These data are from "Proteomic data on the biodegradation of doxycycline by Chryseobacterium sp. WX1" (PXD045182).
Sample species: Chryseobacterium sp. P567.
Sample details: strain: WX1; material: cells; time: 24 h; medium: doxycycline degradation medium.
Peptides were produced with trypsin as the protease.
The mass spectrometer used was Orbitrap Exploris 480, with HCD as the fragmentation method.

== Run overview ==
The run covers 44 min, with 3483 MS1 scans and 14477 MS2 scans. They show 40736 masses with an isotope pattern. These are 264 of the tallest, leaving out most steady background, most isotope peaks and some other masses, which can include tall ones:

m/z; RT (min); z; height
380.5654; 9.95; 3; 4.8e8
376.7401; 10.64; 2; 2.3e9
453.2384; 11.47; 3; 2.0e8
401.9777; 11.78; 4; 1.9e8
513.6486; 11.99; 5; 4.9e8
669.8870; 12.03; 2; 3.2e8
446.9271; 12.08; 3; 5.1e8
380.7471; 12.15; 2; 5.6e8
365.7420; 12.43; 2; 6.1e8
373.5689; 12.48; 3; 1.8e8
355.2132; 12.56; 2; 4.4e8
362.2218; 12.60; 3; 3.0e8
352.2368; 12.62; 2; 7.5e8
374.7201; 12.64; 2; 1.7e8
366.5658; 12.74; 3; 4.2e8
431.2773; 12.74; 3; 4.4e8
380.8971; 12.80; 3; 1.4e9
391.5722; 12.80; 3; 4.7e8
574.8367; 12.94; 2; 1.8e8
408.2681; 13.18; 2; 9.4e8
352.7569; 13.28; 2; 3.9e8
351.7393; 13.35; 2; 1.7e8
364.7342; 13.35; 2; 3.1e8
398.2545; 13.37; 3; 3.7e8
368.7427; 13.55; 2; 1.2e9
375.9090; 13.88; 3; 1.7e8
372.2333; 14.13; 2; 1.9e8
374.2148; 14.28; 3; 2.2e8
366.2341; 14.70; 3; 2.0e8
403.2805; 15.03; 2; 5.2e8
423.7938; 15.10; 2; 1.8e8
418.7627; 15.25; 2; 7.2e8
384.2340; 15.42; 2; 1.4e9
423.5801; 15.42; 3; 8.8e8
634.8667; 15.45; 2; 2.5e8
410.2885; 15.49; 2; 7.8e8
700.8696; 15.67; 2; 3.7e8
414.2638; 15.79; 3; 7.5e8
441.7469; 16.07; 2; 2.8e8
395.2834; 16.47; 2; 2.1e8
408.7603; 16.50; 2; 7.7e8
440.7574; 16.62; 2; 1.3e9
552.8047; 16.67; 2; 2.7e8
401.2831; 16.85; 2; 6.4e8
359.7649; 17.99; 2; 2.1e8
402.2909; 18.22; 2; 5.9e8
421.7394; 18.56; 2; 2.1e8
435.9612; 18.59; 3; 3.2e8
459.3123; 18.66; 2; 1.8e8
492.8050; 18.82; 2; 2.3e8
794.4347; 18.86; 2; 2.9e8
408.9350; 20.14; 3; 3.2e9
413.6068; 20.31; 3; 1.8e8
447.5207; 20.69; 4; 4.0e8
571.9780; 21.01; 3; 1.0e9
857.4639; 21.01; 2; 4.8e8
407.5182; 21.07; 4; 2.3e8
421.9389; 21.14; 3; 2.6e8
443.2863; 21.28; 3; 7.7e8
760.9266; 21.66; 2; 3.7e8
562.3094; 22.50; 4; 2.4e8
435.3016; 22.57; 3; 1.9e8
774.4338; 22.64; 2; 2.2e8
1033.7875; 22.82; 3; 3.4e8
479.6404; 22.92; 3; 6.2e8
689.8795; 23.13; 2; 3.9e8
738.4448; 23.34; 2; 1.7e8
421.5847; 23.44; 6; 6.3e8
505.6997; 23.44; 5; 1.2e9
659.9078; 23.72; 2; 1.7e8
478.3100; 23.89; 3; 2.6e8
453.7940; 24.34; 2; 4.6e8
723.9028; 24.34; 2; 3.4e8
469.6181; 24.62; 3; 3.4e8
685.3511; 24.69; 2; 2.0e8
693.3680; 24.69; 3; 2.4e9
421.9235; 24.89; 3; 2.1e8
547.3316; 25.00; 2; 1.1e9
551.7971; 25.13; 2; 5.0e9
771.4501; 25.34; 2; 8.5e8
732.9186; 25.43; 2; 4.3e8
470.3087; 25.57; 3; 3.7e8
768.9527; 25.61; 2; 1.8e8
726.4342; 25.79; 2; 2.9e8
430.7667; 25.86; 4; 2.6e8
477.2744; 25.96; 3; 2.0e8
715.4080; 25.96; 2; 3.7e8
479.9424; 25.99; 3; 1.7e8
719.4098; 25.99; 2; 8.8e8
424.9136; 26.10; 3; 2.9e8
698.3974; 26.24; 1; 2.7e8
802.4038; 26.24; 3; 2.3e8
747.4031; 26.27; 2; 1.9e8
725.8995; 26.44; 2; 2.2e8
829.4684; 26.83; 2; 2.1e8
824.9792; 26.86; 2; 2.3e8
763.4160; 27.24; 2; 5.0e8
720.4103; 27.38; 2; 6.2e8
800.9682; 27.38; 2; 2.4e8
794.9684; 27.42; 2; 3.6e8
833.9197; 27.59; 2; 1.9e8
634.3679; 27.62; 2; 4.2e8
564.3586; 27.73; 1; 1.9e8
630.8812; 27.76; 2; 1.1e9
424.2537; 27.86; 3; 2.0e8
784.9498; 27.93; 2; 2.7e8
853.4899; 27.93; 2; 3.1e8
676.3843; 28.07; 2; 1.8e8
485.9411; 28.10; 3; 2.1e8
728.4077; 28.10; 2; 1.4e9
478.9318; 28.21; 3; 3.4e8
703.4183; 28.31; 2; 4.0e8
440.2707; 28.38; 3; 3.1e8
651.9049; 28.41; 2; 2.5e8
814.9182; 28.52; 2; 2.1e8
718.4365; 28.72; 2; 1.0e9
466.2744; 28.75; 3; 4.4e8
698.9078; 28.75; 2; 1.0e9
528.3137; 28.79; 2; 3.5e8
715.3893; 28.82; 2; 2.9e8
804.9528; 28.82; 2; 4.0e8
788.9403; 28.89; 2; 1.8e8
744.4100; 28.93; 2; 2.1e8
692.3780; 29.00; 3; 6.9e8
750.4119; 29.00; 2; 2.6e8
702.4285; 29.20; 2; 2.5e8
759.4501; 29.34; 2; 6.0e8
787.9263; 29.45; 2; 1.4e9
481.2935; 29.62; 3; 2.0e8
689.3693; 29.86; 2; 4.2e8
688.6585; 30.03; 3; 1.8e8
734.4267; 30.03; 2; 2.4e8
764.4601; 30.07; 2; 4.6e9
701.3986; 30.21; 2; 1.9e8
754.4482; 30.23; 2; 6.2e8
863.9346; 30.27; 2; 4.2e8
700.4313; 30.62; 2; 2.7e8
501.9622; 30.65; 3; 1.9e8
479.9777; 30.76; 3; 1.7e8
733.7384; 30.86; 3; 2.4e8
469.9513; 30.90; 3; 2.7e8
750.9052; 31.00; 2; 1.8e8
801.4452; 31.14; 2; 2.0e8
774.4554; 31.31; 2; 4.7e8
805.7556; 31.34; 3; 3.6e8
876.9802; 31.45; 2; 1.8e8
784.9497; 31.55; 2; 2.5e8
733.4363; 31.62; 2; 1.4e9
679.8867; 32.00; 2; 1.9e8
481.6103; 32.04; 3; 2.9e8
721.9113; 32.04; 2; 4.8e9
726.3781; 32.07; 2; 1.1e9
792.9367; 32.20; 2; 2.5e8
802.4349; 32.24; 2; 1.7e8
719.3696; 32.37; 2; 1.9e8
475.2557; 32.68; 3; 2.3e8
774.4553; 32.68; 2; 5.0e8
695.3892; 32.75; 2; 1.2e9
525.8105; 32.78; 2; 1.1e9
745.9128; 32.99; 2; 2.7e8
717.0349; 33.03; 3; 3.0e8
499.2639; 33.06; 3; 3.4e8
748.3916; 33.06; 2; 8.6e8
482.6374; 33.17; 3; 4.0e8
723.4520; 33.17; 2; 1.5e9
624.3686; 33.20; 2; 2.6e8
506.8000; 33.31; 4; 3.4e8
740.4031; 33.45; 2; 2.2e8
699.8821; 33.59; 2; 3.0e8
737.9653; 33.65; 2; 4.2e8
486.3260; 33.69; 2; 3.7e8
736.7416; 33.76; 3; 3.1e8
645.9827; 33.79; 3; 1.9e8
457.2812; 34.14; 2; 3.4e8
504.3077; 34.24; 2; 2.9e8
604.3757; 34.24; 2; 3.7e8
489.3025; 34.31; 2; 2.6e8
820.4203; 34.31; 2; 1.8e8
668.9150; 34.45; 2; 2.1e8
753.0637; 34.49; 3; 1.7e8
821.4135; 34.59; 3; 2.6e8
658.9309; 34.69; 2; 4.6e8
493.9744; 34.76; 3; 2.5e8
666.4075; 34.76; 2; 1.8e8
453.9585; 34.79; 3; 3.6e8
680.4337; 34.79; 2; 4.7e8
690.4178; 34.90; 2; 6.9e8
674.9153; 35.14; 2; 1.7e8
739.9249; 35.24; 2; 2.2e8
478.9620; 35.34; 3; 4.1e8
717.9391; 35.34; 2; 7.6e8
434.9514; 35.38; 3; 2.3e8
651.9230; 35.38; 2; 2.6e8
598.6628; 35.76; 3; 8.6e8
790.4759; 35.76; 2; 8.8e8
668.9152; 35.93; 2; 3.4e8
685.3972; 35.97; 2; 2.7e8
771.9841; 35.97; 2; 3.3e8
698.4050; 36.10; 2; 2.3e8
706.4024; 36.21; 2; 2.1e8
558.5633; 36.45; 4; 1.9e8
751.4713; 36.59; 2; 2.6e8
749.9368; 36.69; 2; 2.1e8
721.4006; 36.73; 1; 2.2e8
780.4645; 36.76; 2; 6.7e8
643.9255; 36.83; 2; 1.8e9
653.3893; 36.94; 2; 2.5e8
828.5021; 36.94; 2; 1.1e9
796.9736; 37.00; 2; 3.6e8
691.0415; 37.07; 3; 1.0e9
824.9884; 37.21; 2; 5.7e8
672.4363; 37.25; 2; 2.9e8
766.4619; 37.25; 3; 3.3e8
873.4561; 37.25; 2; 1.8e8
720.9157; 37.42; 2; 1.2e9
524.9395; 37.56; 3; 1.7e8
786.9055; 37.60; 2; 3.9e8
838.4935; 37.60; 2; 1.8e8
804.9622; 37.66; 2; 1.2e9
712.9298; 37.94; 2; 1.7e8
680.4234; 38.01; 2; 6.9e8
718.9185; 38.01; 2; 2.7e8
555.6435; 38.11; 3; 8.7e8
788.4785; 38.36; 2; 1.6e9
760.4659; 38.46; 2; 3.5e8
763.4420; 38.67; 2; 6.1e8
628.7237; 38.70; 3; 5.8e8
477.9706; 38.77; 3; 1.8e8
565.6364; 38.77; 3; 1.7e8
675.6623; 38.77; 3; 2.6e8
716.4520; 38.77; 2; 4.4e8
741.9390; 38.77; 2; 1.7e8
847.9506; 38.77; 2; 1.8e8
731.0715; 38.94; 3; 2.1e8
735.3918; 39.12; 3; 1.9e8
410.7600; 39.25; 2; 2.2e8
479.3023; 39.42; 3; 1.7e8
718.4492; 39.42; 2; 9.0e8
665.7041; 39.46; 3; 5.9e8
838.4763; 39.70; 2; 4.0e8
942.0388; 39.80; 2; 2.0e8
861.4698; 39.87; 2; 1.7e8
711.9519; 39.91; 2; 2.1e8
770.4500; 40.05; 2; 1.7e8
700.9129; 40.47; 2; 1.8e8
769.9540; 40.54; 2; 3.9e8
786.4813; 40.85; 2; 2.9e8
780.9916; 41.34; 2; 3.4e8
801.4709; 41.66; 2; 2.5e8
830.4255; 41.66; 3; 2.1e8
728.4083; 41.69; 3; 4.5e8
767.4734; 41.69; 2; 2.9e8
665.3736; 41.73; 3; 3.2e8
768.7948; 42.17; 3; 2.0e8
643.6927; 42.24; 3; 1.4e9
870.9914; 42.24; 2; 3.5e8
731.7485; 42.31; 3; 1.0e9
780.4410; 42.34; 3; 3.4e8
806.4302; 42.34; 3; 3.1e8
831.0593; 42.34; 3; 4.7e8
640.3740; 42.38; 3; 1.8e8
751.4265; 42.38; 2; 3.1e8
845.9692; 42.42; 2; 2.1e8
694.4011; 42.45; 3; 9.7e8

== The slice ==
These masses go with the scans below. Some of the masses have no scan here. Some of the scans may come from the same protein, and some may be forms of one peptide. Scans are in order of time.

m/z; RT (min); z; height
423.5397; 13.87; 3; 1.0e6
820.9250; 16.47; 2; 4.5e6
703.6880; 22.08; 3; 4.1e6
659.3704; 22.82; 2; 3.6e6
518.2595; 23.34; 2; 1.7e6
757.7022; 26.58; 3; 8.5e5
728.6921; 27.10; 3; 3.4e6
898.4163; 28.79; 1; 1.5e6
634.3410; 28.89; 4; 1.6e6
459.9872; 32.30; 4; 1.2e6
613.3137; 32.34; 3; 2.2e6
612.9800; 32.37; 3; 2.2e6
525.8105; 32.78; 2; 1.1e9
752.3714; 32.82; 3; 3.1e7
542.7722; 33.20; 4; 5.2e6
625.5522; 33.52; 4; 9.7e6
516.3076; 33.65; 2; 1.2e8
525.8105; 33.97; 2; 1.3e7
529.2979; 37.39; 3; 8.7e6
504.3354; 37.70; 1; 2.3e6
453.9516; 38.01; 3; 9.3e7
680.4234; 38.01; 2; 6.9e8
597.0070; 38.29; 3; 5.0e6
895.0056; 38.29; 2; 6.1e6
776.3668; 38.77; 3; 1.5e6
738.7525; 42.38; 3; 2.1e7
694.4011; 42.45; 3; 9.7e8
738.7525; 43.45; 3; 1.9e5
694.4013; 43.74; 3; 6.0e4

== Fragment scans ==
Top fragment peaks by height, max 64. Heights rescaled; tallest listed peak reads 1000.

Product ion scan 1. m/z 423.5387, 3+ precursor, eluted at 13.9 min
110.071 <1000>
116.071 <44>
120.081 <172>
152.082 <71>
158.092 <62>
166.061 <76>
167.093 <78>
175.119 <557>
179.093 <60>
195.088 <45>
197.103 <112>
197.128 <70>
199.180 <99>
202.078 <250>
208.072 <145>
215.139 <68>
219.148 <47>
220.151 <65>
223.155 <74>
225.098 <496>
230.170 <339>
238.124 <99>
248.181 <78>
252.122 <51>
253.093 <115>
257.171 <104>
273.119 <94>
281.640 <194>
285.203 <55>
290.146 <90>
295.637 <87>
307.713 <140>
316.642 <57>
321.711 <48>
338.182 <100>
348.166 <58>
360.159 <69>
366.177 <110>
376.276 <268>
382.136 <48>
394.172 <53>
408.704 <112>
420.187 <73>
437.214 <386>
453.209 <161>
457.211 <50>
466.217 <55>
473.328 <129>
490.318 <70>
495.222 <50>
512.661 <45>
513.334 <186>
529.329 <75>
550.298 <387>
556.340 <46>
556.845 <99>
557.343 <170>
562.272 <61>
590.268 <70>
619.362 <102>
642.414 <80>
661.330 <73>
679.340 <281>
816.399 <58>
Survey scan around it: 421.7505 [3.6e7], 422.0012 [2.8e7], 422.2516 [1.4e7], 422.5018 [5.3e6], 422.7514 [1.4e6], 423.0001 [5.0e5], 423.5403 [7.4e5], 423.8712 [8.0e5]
ID: SHIDHEIFDR - very strong, 99%
From: 3'-phosphate/5'-hydroxy nucleic acid ligase (EU348_13455, A0A411DPA7, Chryseobacterium indologenes)
Annotation:
110.071 Imm-H
120.081 Imm-F
158.092 y1-NH3
175.119 y1
197.103 a2
225.098 b2
253.093 internal DH
273.119 y2-NH3
290.146 y2
295.637 b5^2
338.182 b3
360.159 b6^2
366.177 internal HID
382.136 internal DHE
408.704 y6^2
420.187 y3-NH3
437.214 y3
453.209 b4
457.211 y7-H2O^2
466.217 y7^2
495.222 internal IDHE
550.298 y4
562.272 a5
590.268 b5
661.330 y5-H2O
679.340 y5
816.399 y6

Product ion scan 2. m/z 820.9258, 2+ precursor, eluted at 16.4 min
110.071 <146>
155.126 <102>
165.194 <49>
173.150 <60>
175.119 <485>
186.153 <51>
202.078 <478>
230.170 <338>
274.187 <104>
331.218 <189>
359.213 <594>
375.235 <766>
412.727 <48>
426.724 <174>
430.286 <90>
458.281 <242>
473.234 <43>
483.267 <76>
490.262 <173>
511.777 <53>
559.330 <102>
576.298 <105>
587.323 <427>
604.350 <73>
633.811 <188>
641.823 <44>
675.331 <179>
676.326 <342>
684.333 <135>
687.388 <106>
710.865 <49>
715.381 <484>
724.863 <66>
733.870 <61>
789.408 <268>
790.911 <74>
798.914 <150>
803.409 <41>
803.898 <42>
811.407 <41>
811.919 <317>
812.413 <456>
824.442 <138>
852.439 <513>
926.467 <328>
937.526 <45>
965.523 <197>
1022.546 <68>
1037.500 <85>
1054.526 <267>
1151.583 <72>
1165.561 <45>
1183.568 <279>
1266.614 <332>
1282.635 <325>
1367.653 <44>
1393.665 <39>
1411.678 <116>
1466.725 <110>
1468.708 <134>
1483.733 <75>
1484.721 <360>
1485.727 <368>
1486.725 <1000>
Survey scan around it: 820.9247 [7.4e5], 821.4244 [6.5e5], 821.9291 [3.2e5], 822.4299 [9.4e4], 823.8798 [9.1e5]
ID: [TMT6plex]-EVEQHIGEDTVR - very strong, 99%
From: ATP synthase subunit beta (atpD, A0A411DN17, Chryseobacterium indologenes)
Annotation:
110.071 Imm-H
175.119 y1
230.170 whole tag
274.187 y2
331.218 a1
359.213 b1
375.235 y3
430.286 a2
458.281 b2
473.234 y4-NH3
483.267 b6^2
490.262 y4
511.777 b7^2
559.330 a3
576.298 b8^2
587.323 b3
633.811 b9^2
641.823 y11^2
675.331 b10-H2O^2
676.326 y6
684.333 b10^2
687.388 a4
715.381 b4
724.863 b11-H2O^2
733.870 b11^2
789.408 y7
811.919 precursor-H2O^2
812.413 precursor-NH3^2
824.442 a5
852.439 b5
926.467 y8
937.526 a6
965.523 b6
1022.546 b7
1037.500 y9-NH3
1054.526 y9
1151.583 b8
1165.561 y10-H2O
1183.568 y10
1266.614 b9
1282.635 y11
1367.653 b10
1466.725 b11

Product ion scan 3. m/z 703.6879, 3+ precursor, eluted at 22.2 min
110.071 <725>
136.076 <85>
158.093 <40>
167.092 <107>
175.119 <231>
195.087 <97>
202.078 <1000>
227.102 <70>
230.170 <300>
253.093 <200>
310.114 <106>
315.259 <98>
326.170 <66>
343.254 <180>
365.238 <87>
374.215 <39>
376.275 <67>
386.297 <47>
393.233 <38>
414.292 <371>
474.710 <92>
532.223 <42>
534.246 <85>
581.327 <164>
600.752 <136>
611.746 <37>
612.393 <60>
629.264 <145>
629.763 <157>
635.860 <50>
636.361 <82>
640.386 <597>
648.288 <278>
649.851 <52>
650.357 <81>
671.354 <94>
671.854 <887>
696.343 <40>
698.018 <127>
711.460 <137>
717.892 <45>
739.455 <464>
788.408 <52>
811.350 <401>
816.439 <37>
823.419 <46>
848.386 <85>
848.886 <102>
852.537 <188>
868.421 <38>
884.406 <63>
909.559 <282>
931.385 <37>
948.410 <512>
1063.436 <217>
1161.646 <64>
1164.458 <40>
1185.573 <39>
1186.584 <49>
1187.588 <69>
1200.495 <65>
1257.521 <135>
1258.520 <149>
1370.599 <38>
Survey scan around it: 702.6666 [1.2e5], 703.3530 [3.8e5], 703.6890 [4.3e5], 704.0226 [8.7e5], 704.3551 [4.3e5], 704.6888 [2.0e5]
ID: [TMT6plex]-LAPEVIGHDHYNC[Carbamidomethyl]AQR - very strong, 99%
From: ATP synthase subunit beta (atpD, A0A411DN17, Chryseobacterium indologenes)
Annotation:
110.071 Imm-H
136.076 Imm-Y
158.093 y1-NH3
167.092 internal GH-CO
175.119 y1
195.087 internal GH
227.102 internal PE
230.170 whole tag
253.093 internal HD
310.114 internal GHD
315.259 a1
326.170 internal PEV
343.254 b1
374.215 y3
386.297 a2
414.292 b2
474.710 y7^2
532.223 y8^2
534.246 y4
581.327 b9^2
600.752 y9^2
612.393 a4
629.264 y10^2
629.763 y10^2 M+1
640.386 b4
648.288 y5
649.851 b10^2
650.357 b10^2 M+1
698.018 precursor-NH3^3
711.460 a5
739.455 b5
788.408 b12^2
811.350 y6
848.386 y14^2
848.886 y14^2 M+1
852.537 b6
868.421 b13^2
909.559 b7
931.385 y7-NH3
948.410 y7
1063.436 y8
1161.646 b9
1200.495 y9
1257.521 y10
1258.520 y10 M+1
1370.599 y11

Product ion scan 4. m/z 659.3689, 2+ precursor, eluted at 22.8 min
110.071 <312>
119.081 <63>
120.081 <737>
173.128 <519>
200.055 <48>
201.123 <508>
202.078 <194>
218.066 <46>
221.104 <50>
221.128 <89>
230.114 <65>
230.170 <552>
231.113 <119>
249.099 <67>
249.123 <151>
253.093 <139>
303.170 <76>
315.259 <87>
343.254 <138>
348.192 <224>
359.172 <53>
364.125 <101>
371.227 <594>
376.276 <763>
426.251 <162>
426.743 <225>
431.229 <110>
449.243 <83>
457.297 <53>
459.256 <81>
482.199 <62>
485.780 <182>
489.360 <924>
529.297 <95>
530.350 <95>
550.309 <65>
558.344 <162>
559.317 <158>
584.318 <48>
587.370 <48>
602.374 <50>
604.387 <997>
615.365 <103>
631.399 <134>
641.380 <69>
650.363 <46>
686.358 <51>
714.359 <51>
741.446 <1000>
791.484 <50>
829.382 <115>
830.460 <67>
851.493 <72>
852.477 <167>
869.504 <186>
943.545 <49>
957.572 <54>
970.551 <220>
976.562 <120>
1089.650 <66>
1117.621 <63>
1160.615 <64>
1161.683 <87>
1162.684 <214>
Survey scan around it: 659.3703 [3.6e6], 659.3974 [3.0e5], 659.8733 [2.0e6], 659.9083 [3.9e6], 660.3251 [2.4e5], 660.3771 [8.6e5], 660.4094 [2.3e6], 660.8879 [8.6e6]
ID: SLFTQHDIK[TMT6plex] - very strong, 99%
From: 3'-phosphate/5'-hydroxy nucleic acid ligase (EU348_13455, A0A411DPA7, Chryseobacterium indologenes)
Annotation:
110.071 Imm-H
120.081 Imm-F
173.128 a2
201.123 b2
221.128 internal FT-CO
230.114 internal TQ
230.170 whole tag
231.113 internal FT-H2O
249.123 internal FT
253.093 internal HD
348.192 b3
371.227 y4^2
376.276 y1
426.251 y5-H2O^2
426.743 y5-NH3^2
431.229 b4-H2O
449.243 b4
482.199 internal TQHD
485.780 y6^2
489.360 y2
550.309 y7-H2O^2
559.317 y7^2
604.387 y3
650.363 precursor-H2O^2
686.358 a6
714.359 b6
741.446 y4
829.382 b7
851.493 y5-H2O
852.477 y5-NH3
869.504 y5
970.551 y6
1117.621 y7

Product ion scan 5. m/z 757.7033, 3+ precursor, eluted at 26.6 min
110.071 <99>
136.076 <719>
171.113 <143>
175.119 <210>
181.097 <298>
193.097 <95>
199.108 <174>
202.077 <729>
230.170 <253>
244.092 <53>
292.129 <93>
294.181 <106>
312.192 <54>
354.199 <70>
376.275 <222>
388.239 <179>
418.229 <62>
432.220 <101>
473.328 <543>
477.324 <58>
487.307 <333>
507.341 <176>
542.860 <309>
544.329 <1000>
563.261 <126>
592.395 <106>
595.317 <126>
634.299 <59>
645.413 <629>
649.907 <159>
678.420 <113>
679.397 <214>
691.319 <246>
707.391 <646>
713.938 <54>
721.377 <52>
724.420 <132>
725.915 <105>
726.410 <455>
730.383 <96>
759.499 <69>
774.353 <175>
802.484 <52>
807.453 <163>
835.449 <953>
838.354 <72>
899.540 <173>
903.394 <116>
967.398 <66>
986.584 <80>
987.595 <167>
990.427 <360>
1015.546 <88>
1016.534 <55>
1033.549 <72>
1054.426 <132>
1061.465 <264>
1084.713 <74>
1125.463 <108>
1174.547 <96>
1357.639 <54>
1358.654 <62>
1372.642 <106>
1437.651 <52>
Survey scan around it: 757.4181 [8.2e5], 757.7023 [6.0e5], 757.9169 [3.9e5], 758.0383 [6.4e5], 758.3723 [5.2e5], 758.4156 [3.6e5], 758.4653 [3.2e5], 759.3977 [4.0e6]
ID: [TMT6plex]-SAVGYQPTLASEM[Oxidation]GAMQER - very strong, 99%
From: ATP synthase subunit beta (atpD, A0A411DN17, Chryseobacterium indologenes)
Annotation:
136.076 Imm-Y
171.113 internal AV
175.119 y1
181.097 internal PT-H2O
199.108 internal PT
230.170 whole tag
292.129 internal YQ
294.181 internal PTL-H2O
312.192 internal PTL
388.239 b2
432.220 y3
487.307 b3
544.329 b4
563.261 y4
634.299 y5
679.397 a5
691.319 y6
707.391 b5
774.353 y7-CH4SO
807.453 a6
835.449 b6
838.354 y7
903.394 y8-CH4SO
967.398 y8
990.427 y9-CH4SO
1015.546 b8-H2O
1033.549 b8
1054.426 y9
1061.465 y10-CH4SO
1125.463 y10
1174.547 y11-CH4SO

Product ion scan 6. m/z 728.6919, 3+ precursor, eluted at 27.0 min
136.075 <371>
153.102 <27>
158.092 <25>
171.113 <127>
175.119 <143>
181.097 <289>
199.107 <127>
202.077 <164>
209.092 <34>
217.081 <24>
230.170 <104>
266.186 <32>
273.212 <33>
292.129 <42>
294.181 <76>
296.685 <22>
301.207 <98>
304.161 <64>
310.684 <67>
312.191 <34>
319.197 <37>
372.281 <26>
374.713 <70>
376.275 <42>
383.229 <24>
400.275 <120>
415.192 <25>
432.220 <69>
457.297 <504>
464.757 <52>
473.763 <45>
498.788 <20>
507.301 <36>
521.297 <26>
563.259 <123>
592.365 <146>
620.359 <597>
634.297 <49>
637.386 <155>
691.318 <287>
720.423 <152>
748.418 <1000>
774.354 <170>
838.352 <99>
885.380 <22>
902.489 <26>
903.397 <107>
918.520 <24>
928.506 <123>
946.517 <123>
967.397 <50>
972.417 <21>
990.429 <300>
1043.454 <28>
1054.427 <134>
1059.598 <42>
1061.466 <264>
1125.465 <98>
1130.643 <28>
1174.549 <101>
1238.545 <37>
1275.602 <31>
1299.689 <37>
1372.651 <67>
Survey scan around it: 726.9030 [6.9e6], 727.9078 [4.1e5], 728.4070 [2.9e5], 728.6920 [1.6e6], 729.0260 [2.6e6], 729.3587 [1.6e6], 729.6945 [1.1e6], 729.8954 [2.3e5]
Compared with scan 5, the neutral mass is about 87.03 Da lighter. Shared peaks include that scan's y3, y4, y5, y6, y7, y8, y9 and y10. Shifted by that mass: scan 5's b2 to 301.207 (b1 here), b3 to 400.275 (b2 here), b4 to 457.297 (b3 here), b5 to 620.359 (b4 here), b6 to 748.418 (b5 here).
ID: [TMT6plex]-AVGYQPTLASEM[Oxidation]GAMQER - very strong, 99%
From: ATP synthase subunit beta (atpD, A0A411DN17, Chryseobacterium indologenes)
Annotation:
136.075 Imm-Y
158.092 y1-NH3
171.113 internal PT-CO
175.119 y1
181.097 internal PT-H2O
199.107 internal PT
217.081 internal SE
230.170 whole tag
273.212 a1
292.129 internal YQ
294.181 internal PTL-H2O
301.207 b1
304.161 y2
312.191 internal PTL
372.281 a2
383.229 internal PTLA
400.275 b2
415.192 y3-NH3
432.220 y3
457.297 b3
563.259 y4
592.365 a4
620.359 b4
634.297 y5
691.318 y6
720.423 a5
748.418 b5
774.354 y7-CH4SO
838.352 y7
903.397 y8-CH4SO
918.520 a7
928.506 b7-H2O
946.517 b7
967.397 y8
990.429 y9-CH4SO
1054.427 y9
1059.598 b8
1061.466 y10-CH4SO
1125.465 y10
1130.643 b9
1174.549 y11-CH4SO
1238.545 y11
1275.602 y12-CH4SO
1372.651 y13-CH4SO

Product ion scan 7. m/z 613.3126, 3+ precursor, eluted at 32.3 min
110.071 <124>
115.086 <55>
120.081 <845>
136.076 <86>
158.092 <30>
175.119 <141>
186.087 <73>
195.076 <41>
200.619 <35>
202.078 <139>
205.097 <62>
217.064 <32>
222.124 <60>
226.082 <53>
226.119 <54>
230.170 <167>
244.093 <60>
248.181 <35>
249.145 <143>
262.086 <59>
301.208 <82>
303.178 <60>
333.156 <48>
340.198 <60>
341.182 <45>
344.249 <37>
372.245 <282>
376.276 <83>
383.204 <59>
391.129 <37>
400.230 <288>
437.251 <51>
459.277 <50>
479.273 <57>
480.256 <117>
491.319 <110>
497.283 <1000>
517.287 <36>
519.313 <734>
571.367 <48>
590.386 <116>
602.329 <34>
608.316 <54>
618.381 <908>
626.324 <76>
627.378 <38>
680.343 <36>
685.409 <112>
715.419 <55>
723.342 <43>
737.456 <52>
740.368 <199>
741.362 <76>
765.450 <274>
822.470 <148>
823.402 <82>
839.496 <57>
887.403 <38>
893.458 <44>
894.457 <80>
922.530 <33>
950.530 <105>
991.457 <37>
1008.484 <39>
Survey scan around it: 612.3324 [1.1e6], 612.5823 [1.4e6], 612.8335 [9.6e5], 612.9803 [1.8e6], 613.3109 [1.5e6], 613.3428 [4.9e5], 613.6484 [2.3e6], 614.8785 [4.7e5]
ID: [TMT6plex]-AAFVFGQM[Oxidation]NEPPGAR picked at isotope +1 - very strong, 99%
From: ATP synthase subunit beta (atpD, A0A411DN17, Chryseobacterium indologenes)
Annotation:
120.081 Imm-F
158.092 y1-NH3
175.119 y1
186.087 internal GQ
200.619 y4^2
205.097 internal FG
226.082 internal NE-H2O
226.119 internal PGA
230.170 whole tag
244.093 internal NE
249.145 y5^2
262.086 internal M[Oxidation]N
301.208 b1
303.178 y3
333.156 internal FGQ
344.249 a2
372.245 b2
383.204 y4-NH3
391.129 internal M[Oxidation]NE
400.230 y4
480.256 y5-NH3
491.319 a3
497.283 y5
519.313 b3
590.386 a4
608.316 y6-H2O
618.381 b4
626.324 y6
723.342 y7-NH3
737.456 a5
740.368 y7
765.450 b5
822.470 b6
823.402 y8-CH4SO
887.403 y8
922.530 a7
950.530 b7
1008.484 y10-CH4SO

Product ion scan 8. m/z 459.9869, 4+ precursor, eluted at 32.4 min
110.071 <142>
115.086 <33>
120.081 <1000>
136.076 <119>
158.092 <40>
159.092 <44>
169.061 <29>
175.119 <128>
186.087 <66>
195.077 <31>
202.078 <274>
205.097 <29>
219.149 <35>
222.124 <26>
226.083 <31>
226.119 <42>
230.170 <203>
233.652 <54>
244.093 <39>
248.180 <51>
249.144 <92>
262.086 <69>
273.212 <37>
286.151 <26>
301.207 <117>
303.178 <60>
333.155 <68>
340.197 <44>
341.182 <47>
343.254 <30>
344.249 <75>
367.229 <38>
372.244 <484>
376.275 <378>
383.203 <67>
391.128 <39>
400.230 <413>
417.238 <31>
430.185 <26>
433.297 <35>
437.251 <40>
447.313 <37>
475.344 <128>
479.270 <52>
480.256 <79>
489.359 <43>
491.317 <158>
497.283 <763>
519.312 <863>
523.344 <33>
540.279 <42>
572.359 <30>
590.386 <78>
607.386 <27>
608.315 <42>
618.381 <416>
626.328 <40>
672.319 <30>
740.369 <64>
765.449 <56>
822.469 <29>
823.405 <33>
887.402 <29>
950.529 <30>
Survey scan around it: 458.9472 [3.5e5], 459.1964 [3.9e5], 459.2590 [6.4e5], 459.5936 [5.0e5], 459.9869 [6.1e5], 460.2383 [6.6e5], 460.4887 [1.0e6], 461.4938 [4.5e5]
ID: [TMT6plex]-AAFVFGQM[Oxidation]NEPPGAR - very strong, 99%
From: ATP synthase subunit beta (atpD, A0A411DN17, Chryseobacterium indologenes)
Annotation:
120.081 Imm-F
158.092 y1-NH3
175.119 y1
186.087 internal GQ
205.097 internal FG
226.083 internal NE-H2O
226.119 internal PGA
230.170 whole tag
244.093 internal NE
249.144 y5^2
262.086 internal M[Oxidation]N
273.212 a1
286.151 y3-NH3
301.207 b1
303.178 y3
333.155 internal FGQ
344.249 a2
372.244 b2
383.203 y4-NH3
391.128 internal M[Oxidation]NE
400.230 y4
480.256 y5-NH3
491.317 a3
497.283 y5
519.312 b3
590.386 a4
608.315 y6-H2O
618.381 b4
626.328 y6
740.369 y7
765.449 b5
822.469 b6
823.405 y8-CH4SO
887.402 y8
950.529 b7

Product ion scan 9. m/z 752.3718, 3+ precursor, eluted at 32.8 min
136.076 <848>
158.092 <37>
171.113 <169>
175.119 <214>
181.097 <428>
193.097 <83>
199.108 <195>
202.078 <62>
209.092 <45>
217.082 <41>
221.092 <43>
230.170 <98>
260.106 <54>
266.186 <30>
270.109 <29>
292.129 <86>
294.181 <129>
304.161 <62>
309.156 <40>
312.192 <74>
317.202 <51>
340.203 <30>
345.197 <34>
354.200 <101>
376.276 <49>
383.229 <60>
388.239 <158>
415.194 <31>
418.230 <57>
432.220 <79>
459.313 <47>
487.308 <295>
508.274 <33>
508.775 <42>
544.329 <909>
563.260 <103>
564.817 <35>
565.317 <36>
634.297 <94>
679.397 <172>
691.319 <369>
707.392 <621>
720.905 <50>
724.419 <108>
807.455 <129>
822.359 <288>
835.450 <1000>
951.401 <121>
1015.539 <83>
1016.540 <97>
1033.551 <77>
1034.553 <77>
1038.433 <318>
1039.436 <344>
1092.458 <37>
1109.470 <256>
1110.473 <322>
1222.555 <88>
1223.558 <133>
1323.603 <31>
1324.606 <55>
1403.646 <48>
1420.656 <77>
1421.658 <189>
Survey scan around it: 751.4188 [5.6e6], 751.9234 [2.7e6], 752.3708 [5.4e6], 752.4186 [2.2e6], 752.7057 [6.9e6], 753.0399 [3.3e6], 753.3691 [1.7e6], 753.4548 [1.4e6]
Relative to scan 5, this peptide measures about 15.99 Da lighter. Recurring here: scan 5's b5, b6, b8, y1, y3, y4, y5 and y6. Shifted by that mass: scan 5's y7 to 822.359, y8 to 951.401, y9 to 1038.433, y10 to 1109.470.
ID: [TMT6plex]-SAVGYQPTLASEMGAMQER - very strong, 99%
From: ATP synthase subunit beta (atpD, A0A411DN17, Chryseobacterium indologenes)
Annotation:
136.076 Imm-Y
158.092 y1-NH3
171.113 internal AV
175.119 y1
181.097 internal PT-H2O
193.097 internal GY-CO
199.108 internal PT
217.082 internal SE
221.092 internal GY
230.170 whole tag
260.106 internal MQ
292.129 internal YQ
294.181 internal PTL-H2O
304.161 y2
312.192 internal PTL
317.202 b1
383.229 internal PTLA
388.239 b2
415.194 y3-NH3
432.220 y3
459.313 a3
487.308 b3
544.329 b4
563.260 y4
634.297 y5
679.397 a5
691.319 y6
707.392 b5
807.455 a6
822.359 y7
835.450 b6
951.401 y8
1015.539 b8-H2O
1016.540 b8-H2O M+1
1033.551 b8
1034.553 b8 M+1
1038.433 y9
1039.436 y9 M+1
1109.470 y10
1110.473 y10 M+1
1222.555 y11
1323.603 y12
1420.656 y13

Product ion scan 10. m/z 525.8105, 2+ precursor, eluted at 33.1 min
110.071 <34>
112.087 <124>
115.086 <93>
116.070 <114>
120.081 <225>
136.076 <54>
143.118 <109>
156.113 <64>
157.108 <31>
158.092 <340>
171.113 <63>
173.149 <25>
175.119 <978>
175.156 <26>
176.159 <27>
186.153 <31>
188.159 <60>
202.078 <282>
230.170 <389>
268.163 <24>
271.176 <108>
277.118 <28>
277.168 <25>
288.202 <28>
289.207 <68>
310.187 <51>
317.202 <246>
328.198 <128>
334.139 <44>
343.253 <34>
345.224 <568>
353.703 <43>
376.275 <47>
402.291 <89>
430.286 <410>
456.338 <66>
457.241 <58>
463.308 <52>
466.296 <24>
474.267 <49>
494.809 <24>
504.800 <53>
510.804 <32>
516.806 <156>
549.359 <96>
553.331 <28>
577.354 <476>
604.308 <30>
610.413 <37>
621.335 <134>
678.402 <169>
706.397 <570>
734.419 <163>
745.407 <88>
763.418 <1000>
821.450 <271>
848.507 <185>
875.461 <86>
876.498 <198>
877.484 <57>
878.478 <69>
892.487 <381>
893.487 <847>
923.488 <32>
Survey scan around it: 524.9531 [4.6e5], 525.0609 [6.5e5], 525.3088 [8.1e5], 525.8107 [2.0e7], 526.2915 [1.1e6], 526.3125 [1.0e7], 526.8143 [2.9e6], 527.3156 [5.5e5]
ID: [TMT6plex]-SLFEGLR - very strong, 99%
From: Biopolymer transporter ExbD (EU348_01920, A0A411DHY3, Chryseobacterium indologenes)
Annotation:
112.087 Imm-R-NH3
120.081 Imm-F
143.118 internal GL-CO
157.108 y1-H2O
158.092 y1-NH3
171.113 internal GL
175.119 y1
230.170 whole tag
271.176 y2-NH3
277.118 internal FE
288.202 y2
289.207 a1
317.202 b1
328.198 y3-NH3
334.139 internal FEG
345.224 y3
402.291 a2
430.286 b2
457.241 y4-NH3
474.267 y4
516.806 precursor-H2O^2
549.359 a3
577.354 b3
604.308 y5-NH3
621.335 y5
678.402 a4
706.397 b4
734.419 y6
745.407 b5-H2O
763.418 b5
848.507 a6
876.498 b6

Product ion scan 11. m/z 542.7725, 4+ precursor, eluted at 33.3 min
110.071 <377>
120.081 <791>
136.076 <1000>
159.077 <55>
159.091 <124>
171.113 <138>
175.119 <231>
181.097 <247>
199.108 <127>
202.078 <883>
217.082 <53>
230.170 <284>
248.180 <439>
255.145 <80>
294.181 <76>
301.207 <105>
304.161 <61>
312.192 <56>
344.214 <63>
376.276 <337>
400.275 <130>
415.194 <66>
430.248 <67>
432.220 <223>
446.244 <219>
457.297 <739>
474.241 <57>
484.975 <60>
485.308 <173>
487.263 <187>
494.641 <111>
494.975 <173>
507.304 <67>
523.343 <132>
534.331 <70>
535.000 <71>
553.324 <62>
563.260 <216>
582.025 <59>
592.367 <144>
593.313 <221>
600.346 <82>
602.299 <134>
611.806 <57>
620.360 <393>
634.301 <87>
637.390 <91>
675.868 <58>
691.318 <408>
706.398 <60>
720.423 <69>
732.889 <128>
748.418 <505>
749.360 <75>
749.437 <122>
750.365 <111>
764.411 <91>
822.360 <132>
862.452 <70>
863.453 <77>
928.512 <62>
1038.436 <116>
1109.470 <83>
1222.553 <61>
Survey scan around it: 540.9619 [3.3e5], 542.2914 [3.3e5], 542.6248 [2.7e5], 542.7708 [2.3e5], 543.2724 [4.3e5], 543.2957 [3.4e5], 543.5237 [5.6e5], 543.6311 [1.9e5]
Compared with scan 6, the neutral mass is about 15.99 Da lighter. Recurring here: scan 6's b4, b5, y1, y2, y3, y4, y5 and y6. Moved by the same mass: that scan's y7 to 822.360, y9 to 1038.436, y10 to 1109.470, y11 to 1222.553.
ID: [TMT6plex]-AVGYQPTLASEMGAMQER - very strong, 99%
From: ATP synthase subunit beta (atpD, A0A411DN17, Chryseobacterium indologenes)
Annotation:
136.076 Imm-Y
175.119 y1
230.170 whole tag
294.181 internal PTL-H2O
301.207 b1
304.161 y2
312.192 internal PTL
400.275 b2
415.194 y3-NH3
432.220 y3
457.297 b3
563.260 y4
592.367 a4
620.360 b4
634.301 y5
691.318 y6
720.423 a5
748.418 b5
822.360 y7
928.512 b7-H2O
1038.436 y9
1109.470 y10
1222.553 y11

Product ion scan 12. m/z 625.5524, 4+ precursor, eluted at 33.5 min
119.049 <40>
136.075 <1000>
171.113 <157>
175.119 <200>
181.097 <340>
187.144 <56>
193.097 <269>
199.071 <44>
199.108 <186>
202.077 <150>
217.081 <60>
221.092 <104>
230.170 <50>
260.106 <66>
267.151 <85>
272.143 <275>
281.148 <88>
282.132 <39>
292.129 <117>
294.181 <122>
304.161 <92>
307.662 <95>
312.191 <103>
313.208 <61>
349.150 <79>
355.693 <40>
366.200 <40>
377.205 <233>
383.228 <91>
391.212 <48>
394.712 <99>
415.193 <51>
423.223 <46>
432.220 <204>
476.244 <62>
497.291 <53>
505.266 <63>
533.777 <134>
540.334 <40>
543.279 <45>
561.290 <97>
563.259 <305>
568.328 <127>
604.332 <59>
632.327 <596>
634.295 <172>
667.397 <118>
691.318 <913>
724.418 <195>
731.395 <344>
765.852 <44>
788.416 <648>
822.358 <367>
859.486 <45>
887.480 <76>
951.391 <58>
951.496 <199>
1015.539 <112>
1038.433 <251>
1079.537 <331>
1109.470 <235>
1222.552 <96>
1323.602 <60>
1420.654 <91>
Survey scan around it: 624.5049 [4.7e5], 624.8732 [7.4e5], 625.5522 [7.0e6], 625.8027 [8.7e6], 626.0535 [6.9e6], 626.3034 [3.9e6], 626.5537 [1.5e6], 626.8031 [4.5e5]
Relative to scan 5, the neutral mass is about 228.09 Da heavier. Shared peaks include that scan's y1, y3, y4, y5 and y6.
ID: [TMT6plex]-M[Oxidation]PSAVGYQPTLASEMGAMQER - very strong, 99%
From: ATP synthase subunit beta (atpD, A0A411DN17, Chryseobacterium indologenes)
Annotation:
136.075 Imm-Y
171.113 internal AV
175.119 y1
181.097 internal PT-H2O
193.097 internal GY-CO
199.071 internal SE-H2O
199.108 internal PT
217.081 internal SE
221.092 internal GY
230.170 whole tag
260.106 internal MQ
282.132 y4^2
292.129 internal YQ
294.181 internal PTL-H2O
304.161 y2
312.191 internal PTL
349.150 internal GYQ
377.205 b1
383.228 internal PTLA
415.193 y3-NH3
432.220 y3
497.291 b3-CH4SO
543.279 b3-H2O
561.290 b3
563.259 y4
568.328 b4-CH4SO
604.332 a4
632.327 b4
634.295 y5
667.397 b5-CH4SO
691.318 y6
724.418 b6-CH4SO
731.395 b5
765.852 y14-H2O^2
788.416 b6
822.358 y7
887.480 b7-CH4SO
1015.539 b8-CH4SO
1038.433 y9
1079.537 b8
1109.470 y10
1222.552 y11
1323.602 y12
1420.654 y13

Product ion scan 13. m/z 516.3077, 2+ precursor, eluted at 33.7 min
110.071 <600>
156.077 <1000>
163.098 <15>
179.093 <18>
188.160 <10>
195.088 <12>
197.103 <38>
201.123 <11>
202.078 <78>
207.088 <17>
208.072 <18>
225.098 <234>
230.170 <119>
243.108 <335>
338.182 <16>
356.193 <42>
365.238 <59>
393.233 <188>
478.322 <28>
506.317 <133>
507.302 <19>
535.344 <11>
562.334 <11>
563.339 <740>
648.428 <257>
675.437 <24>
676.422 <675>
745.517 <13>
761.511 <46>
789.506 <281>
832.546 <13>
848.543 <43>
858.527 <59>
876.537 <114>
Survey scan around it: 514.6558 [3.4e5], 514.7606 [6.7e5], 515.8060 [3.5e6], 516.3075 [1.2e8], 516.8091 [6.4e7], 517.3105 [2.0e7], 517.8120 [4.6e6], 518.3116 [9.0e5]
ID: [TMT6plex]-YLGILSH - very strong, 99%
From: 3'-phosphate/5'-hydroxy nucleic acid ligase (EU348_13455, A0A411DPA7, Chryseobacterium indologenes)
Annotation:
110.071 Imm-H
156.077 y1
201.123 internal LS
225.098 y2-H2O
230.170 whole tag
243.108 y2
338.182 y3-H2O
356.193 y3
365.238 a1
393.233 b1
478.322 a2
506.317 b2
507.302 precursor-H2O^2
535.344 a3
563.339 b3
648.428 a4
676.422 b4
761.511 a5
789.506 b5
848.543 a6
858.527 b6-H2O
876.537 b6

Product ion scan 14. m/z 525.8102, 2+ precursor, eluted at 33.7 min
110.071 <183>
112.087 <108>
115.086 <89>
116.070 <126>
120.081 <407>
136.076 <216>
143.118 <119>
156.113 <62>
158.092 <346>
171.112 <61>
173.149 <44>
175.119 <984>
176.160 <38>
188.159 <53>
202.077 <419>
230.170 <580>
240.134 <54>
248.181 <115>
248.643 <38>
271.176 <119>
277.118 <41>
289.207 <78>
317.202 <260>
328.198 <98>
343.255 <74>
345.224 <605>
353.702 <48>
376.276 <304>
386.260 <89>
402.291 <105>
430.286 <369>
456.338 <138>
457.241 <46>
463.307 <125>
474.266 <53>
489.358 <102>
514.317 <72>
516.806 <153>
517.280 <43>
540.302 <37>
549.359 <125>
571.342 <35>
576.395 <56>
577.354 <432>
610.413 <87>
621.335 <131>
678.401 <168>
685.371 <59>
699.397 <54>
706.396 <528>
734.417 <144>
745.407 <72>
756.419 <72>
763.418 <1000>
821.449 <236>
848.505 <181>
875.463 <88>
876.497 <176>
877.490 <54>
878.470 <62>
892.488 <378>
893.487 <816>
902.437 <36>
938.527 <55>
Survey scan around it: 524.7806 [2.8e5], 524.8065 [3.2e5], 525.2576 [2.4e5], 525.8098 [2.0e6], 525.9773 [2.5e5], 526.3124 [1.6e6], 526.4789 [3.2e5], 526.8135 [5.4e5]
Same precursor as scan 10. Recurring here: scan 10's b4, b5, b6, y1, y3, y4, y5 and y6.
ID: [TMT6plex]-SLFEGLR - very strong, 99%
From: Biopolymer transporter ExbD (EU348_01920, A0A411DHY3, Chryseobacterium indologenes)
Annotation:
112.087 Imm-R-NH3
120.081 Imm-F
143.118 internal GL-CO
158.092 y1-NH3
171.112 internal GL
175.119 y1
230.170 whole tag
271.176 y2-NH3
277.118 internal FE
289.207 a1
317.202 b1
328.198 y3-NH3
345.224 y3
402.291 a2
430.286 b2
457.241 y4-NH3
474.266 y4
516.806 precursor-H2O^2
549.359 a3
577.354 b3
621.335 y5
678.401 a4
706.396 b4
734.417 y6
745.407 b5-H2O
763.418 b5
848.505 a6
876.497 b6

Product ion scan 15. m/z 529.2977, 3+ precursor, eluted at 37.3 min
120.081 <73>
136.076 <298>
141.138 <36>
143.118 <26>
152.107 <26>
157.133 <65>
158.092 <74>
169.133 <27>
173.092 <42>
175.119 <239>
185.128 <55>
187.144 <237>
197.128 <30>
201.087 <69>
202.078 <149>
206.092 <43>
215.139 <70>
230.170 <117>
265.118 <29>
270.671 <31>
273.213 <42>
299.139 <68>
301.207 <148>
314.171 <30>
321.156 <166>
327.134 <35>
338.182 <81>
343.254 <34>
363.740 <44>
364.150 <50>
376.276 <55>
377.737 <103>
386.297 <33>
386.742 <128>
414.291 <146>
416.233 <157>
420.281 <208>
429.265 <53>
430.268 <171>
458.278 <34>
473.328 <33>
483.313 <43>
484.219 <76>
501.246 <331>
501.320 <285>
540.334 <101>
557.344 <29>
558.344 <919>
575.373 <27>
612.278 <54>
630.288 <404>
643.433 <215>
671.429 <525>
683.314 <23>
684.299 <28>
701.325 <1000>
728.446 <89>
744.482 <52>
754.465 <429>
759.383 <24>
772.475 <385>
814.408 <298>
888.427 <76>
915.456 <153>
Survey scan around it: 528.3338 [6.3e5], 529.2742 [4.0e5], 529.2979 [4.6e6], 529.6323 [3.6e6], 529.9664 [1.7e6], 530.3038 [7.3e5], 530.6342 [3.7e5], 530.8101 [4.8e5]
ID: [TMT6plex]-ALSGLTLAEYYR - very strong, 99%
From: ATP synthase subunit beta (atpD, A0A411DN17, Chryseobacterium indologenes)
Annotation:
136.076 Imm-Y
157.133 internal LA-CO
158.092 y1-NH3
173.092 internal AE-CO
175.119 y1
185.128 internal LA
187.144 internal LT-CO
197.128 internal LT-H2O
201.087 internal AE
215.139 internal LT
230.170 whole tag
273.213 a1
299.139 internal YY-CO
301.207 b1
314.171 internal LAE
321.156 y2-NH3
327.134 internal YY
338.182 y2
364.150 internal AEY
386.297 a2
414.291 b2
473.328 a3
483.313 b3-H2O
484.219 y3-NH3
501.246 y3
501.320 b3
540.334 b4-H2O
558.344 b4
612.278 y4-H2O
630.288 y4
643.433 a5
671.429 b5
683.314 y5-H2O
684.299 y5-NH3
701.325 y5
744.482 a6
754.465 b6-H2O
772.475 b6
814.408 y6
915.456 y7

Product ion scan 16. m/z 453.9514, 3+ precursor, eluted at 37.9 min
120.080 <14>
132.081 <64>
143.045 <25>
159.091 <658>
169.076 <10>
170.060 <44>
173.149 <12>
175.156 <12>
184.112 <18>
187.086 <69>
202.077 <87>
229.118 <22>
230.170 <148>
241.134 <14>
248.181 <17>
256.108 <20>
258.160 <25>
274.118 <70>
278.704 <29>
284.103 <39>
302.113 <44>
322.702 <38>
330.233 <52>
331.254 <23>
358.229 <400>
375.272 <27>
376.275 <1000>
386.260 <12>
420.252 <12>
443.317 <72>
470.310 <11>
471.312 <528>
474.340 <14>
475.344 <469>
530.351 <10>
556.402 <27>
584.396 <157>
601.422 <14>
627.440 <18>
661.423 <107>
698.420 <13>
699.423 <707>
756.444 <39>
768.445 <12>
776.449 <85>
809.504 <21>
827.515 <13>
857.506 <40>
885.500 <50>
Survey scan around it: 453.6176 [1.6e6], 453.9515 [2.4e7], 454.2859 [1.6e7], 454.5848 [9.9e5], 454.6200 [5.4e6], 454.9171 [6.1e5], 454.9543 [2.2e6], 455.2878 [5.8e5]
ID: [TMT6plex]-QLIDWVK[TMT6plex] - very strong, 99%
From: Biopolymer transporter ExbD (EU348_01920, A0A411DHY3, Chryseobacterium indologenes)
Annotation:
159.091 Imm-W
229.118 internal ID
230.170 whole tag
274.118 internal DW-CO
302.113 internal DW
322.702 y3-NH3^2
330.233 a1
358.229 b1
376.275 y1
443.317 a2
471.312 b2
475.344 y2
556.402 a3
584.396 b3
661.423 y3
699.423 b4
776.449 y4
857.506 a5
885.500 b5

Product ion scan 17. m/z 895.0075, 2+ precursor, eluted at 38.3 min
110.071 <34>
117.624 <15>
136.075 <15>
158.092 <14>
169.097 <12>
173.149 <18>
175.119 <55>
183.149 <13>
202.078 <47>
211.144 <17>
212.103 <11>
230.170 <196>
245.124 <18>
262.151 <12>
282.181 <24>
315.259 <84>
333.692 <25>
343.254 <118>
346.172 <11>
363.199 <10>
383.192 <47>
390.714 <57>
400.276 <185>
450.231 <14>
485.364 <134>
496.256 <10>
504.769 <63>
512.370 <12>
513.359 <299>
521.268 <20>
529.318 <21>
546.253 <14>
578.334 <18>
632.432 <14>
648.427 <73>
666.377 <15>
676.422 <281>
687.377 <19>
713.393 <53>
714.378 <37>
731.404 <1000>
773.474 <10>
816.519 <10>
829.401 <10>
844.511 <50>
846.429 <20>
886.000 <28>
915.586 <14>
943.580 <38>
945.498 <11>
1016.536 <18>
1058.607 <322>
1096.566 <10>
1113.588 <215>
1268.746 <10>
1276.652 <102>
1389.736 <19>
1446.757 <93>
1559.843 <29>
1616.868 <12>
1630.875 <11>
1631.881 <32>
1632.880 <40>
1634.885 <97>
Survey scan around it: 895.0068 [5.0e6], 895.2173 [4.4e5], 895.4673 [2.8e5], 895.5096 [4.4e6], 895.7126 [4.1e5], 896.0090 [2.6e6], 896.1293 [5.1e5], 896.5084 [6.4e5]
ID: [TMT6plex]-LGIYPAVDPLASTSR - very strong, 99%
From: ATP synthase subunit beta (atpD, A0A411DN17, Chryseobacterium indologenes)
Annotation:
136.075 Imm-Y
158.092 y1-NH3
169.097 internal PA
175.119 y1
183.149 internal PL-CO
211.144 internal PL
230.170 whole tag
245.124 y2-NH3
262.151 y2
282.181 internal PLA
315.259 a1
343.254 b1
346.172 y3-NH3
363.199 y3
383.192 internal PAVD
400.276 b2
450.231 y4
485.364 a3
513.359 b3
521.268 y5
648.427 a4
676.422 b4
713.393 y7-H2O
714.378 y7-NH3
731.404 y7
773.474 b5
816.519 a6
829.401 y8-NH3
844.511 b6
846.429 y8
886.000 precursor-H2O^2
915.586 a7
943.580 b7
945.498 y9
1016.536 y10
1058.607 b8
1096.566 y11-NH3
1113.588 y11
1268.746 b10
1276.652 y12
1389.736 y13
1446.757 y14

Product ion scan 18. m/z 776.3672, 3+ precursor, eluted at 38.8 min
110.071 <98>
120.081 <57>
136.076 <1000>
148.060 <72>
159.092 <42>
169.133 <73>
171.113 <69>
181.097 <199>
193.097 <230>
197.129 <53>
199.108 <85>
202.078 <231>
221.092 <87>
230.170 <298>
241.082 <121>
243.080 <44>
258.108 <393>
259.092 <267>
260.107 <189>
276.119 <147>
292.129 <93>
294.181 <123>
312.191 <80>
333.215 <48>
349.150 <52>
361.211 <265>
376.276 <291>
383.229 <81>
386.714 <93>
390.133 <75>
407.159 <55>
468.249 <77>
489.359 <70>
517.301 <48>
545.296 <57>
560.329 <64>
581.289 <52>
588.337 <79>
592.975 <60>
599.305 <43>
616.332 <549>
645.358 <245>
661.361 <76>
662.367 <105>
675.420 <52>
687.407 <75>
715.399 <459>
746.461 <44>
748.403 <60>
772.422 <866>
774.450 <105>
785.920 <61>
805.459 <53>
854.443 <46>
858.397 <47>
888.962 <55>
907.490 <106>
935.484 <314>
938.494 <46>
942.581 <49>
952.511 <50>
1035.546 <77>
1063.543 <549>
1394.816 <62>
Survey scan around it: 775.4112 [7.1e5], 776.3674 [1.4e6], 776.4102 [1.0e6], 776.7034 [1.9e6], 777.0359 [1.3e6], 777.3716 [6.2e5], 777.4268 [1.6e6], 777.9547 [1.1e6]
ID: [TMT6plex]-MPSAVGYQPTLASEMGAMQE - very strong, 99%
From: ATP synthase subunit beta (atpD, A0A411DN17, Chryseobacterium indologenes)
Annotation:
136.076 Imm-Y
148.060 y1
171.113 internal AV
181.097 internal PT-H2O
193.097 internal GY-CO
199.108 internal PT
221.092 internal GY
230.170 whole tag
258.108 y2-H2O
259.092 y2-NH3
260.107 internal MQ
276.119 y2
292.129 internal YQ
294.181 internal PTL-H2O
312.191 internal PTL
333.215 a1
349.150 internal GYQ
361.211 b1
383.229 internal PTLA
390.133 y3-NH3
407.159 y3
517.301 a3
545.296 b3
588.337 a4
599.305 internal PTLASE
616.332 b4
687.407 a5
715.399 b5
772.422 b6
907.490 a7
935.484 b7
1035.546 a8
1063.543 b8

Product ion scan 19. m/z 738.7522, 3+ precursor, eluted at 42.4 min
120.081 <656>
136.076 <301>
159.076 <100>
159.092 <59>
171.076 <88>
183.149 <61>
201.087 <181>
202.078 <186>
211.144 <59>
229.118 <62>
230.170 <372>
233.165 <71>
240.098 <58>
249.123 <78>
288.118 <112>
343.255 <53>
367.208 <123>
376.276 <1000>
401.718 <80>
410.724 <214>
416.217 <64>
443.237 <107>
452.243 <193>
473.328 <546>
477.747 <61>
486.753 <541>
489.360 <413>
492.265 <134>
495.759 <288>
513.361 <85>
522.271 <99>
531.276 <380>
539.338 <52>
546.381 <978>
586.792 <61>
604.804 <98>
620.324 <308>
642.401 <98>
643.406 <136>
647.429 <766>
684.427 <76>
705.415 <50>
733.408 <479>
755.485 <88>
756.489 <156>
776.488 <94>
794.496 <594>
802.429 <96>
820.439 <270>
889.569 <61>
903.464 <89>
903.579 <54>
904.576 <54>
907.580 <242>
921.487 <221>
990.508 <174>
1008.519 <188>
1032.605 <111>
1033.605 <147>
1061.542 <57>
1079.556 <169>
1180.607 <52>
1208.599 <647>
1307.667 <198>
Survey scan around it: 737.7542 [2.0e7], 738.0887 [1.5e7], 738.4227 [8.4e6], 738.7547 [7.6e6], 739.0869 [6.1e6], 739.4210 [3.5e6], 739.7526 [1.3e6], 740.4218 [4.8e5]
ID: [TMT6plex]-FDQLSTSAEVLFTGIK[TMT6plex] - very strong, 99%
From: ATP synthase subunit beta (atpD, A0A411DN17, Chryseobacterium indologenes)
Annotation:
120.081 Imm-F
159.076 internal SA
201.087 internal AE
229.118 internal EV
230.170 whole tag
249.123 internal FT
288.118 internal SAE
376.276 y1
489.360 y2
492.265 b2
546.381 y3
620.324 b3
647.429 y4
705.415 a4
733.408 b4
776.488 y5-H2O
794.496 y5
802.429 b5-H2O
820.439 b5
889.569 y6-H2O
907.580 y6
921.487 b6
990.508 b7-H2O
1008.519 b7
1061.542 b8-H2O
1079.556 b8
1180.607 a9
1208.599 b9
1307.667 b10

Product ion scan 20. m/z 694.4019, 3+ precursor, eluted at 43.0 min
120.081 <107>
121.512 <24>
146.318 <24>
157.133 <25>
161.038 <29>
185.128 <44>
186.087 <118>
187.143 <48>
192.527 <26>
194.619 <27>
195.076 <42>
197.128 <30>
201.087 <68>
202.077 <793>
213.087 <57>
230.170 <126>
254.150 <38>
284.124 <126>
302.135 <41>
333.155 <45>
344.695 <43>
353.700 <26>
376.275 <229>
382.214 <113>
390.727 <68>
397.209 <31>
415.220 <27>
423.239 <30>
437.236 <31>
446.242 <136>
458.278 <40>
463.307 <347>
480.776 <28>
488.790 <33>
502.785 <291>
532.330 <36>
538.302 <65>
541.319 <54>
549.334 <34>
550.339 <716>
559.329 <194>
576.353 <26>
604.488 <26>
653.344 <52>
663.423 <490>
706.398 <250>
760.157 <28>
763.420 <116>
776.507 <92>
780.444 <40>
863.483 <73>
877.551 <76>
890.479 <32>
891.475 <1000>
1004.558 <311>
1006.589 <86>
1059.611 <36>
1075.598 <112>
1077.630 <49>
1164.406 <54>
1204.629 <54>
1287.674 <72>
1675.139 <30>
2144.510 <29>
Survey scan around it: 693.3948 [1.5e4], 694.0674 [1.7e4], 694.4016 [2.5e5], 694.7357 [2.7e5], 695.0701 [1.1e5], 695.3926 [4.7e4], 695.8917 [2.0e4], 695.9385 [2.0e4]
ID: [TMT6plex]-DLTFGQIAETLLSSK[TMT6plex] - very strong, 99%
From: 3'-phosphate/5'-hydroxy nucleic acid ligase (EU348_13455, A0A411DPA7, Chryseobacterium indologenes)
Annotation:
120.081 Imm-F
157.133 internal IA-CO
185.128 internal IA
186.087 internal GQ
201.087 internal AE
230.170 whole tag
284.124 internal AET-H2O
302.135 internal AET
333.155 internal FGQ
376.275 y1
415.220 internal IAET
446.242 internal FGQI
458.278 b2
463.307 y2
532.330 y3-H2O
541.319 b3-H2O
550.339 y3
559.329 b3
663.423 y4
706.398 b4
763.420 b5
776.507 y5
863.483 a6
877.551 y6
891.475 b6
1004.558 b7
1006.589 y7
1075.598 b8
1077.630 y8
1204.629 b9
1287.674 b10-H2O

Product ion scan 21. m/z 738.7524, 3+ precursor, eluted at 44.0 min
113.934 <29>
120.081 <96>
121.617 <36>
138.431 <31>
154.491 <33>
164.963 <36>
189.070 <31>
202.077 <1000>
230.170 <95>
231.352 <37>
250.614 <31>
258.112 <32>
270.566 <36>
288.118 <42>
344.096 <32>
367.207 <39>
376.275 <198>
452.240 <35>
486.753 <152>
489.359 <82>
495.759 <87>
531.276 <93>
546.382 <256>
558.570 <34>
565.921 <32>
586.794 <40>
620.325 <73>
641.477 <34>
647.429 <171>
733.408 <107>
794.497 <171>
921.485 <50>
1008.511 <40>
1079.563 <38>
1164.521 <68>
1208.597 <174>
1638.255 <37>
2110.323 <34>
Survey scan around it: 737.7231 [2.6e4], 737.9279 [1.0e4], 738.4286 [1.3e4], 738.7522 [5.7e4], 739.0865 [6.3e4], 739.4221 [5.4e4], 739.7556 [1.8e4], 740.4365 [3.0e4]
Same precursor as scan 19, but 2 min later. Shared peaks include that scan's b7, b8, b9, y1, y2, y3, y4 and y5.
ID: [TMT6plex]-FDQLSTSAEVLFTGIK[TMT6plex] - very strong, 99%
From: ATP synthase subunit beta (atpD, A0A411DN17, Chryseobacterium indologenes)
Annotation:
120.081 Imm-F
230.170 whole tag
288.118 internal SAE
376.275 y1
489.359 y2
546.382 y3
620.325 b3
647.429 y4
733.408 b4
794.497 y5
921.485 b6
1008.511 b7
1079.563 b8
1208.597 b9

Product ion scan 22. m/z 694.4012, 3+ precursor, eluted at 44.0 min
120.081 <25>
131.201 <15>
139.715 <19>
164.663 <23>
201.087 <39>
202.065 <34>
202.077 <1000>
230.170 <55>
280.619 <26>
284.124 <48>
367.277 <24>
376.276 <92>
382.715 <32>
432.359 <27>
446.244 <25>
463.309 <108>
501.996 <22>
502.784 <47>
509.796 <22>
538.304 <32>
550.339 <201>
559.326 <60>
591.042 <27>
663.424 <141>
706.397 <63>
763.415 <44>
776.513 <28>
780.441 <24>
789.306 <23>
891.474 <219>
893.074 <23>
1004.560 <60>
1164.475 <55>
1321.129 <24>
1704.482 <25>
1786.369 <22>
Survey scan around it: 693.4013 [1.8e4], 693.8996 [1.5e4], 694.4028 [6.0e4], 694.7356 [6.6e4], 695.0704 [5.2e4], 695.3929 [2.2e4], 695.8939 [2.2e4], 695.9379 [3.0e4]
Same precursor as scan 20. The peaks in common include scan 20's b5, b6, b7, y1, y2, y3, y4 and y5.
ID: [TMT6plex]-DLTFGQIAETLLSSK[TMT6plex] - very strong, 99%
From: 3'-phosphate/5'-hydroxy nucleic acid ligase (EU348_13455, A0A411DPA7, Chryseobacterium indologenes)
Annotation:
120.081 Imm-F
230.170 whole tag
376.276 y1
463.309 y2
550.339 y3
559.326 b3
663.424 y4
706.397 b4
763.415 b5
776.513 y5
891.474 b6
1004.560 b7

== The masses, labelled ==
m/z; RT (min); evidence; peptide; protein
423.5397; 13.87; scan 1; SHIDHEIFDR; 3'-phosphate/5'-hydroxy nucleic acid ligase (A0A411DPA7)
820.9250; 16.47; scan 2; [TMT6plex]-EVEQHIGEDTVR; atpD
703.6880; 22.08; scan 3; [TMT6plex]-LAPEVIGHDHYNC[Carbamidomethyl]AQR; atpD
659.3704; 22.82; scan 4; SLFTQHDIK[TMT6plex]; 3'-phosphate/5'-hydroxy nucleic acid ligase (A0A411DPA7)
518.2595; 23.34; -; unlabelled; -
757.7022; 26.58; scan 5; [TMT6plex]-SAVGYQPTLASEM[Oxidation]GAMQER; atpD
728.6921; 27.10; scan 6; [TMT6plex]-AVGYQPTLASEM[Oxidation]GAMQER; atpD
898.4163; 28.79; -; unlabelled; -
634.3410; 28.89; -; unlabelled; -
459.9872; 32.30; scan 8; [TMT6plex]-AAFVFGQM[Oxidation]NEPPGAR; atpD
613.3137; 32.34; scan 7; [TMT6plex]-AAFVFGQM[Oxidation]NEPPGAR picked at isotope +1; atpD
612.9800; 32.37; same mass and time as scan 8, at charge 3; [TMT6plex]-AAFVFGQM[Oxidation]NEPPGAR; atpD
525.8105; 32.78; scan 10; [TMT6plex]-SLFEGLR; Biopolymer transporter ExbD (A0A411DHY3)
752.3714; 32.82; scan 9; [TMT6plex]-SAVGYQPTLASEMGAMQER; atpD
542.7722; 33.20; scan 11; [TMT6plex]-AVGYQPTLASEMGAMQER; atpD
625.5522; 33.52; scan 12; [TMT6plex]-M[Oxidation]PSAVGYQPTLASEMGAMQER; atpD
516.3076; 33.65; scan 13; [TMT6plex]-YLGILSH; 3'-phosphate/5'-hydroxy nucleic acid ligase (A0A411DPA7)
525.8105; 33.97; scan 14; [TMT6plex]-SLFEGLR; Biopolymer transporter ExbD (A0A411DHY3)
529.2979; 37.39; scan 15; [TMT6plex]-ALSGLTLAEYYR; atpD
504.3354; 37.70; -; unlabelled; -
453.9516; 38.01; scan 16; [TMT6plex]-QLIDWVK[TMT6plex]; Biopolymer transporter ExbD (A0A411DHY3)
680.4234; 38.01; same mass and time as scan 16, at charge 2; [TMT6plex]-QLIDWVK[TMT6plex]; Biopolymer transporter ExbD (A0A411DHY3)
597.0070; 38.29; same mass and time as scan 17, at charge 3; [TMT6plex]-LGIYPAVDPLASTSR; atpD
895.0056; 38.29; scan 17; [TMT6plex]-LGIYPAVDPLASTSR; atpD
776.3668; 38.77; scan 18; [TMT6plex]-MPSAVGYQPTLASEMGAMQE; atpD
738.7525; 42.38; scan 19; [TMT6plex]-FDQLSTSAEVLFTGIK[TMT6plex]; atpD
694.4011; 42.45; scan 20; [TMT6plex]-DLTFGQIAETLLSSK[TMT6plex]; 3'-phosphate/5'-hydroxy nucleic acid ligase (A0A411DPA7)
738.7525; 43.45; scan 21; [TMT6plex]-FDQLSTSAEVLFTGIK[TMT6plex]; atpD
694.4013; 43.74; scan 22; [TMT6plex]-DLTFGQIAETLLSSK[TMT6plex]; 3'-phosphate/5'-hydroxy nucleic acid ligase (A0A411DPA7)

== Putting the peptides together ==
- Scans 1, 4, 13, 20 and 22: 4 peptides of 3'-phosphate/5'-hydroxy nucleic acid ligase (EU348_13455, A0A411DPA7, Chryseobacterium indologenes). These scans cover residues 58-72, 187-196, 247-253 and 404-412 of its 463 residues.
- Scans 2, 3, 5, 6, 7, 8, 9, 11, 12, 15, 17, 18, 19 and 21: 10 peptides of ATP synthase subunit beta (atpD, A0A411DN17, Chryseobacterium indologenes). These scans cover residues 47-58, 122-137, 235-249, 253-264, 299-319, 366-380 and 382-397 of its 502 residues.
- Scans 10, 14 and 16: 2 peptides of Biopolymer transporter ExbD (EU348_01920, A0A411DHY3, Chryseobacterium indologenes). These scans cover residues 145-151 and 177-183 of its 202 residues.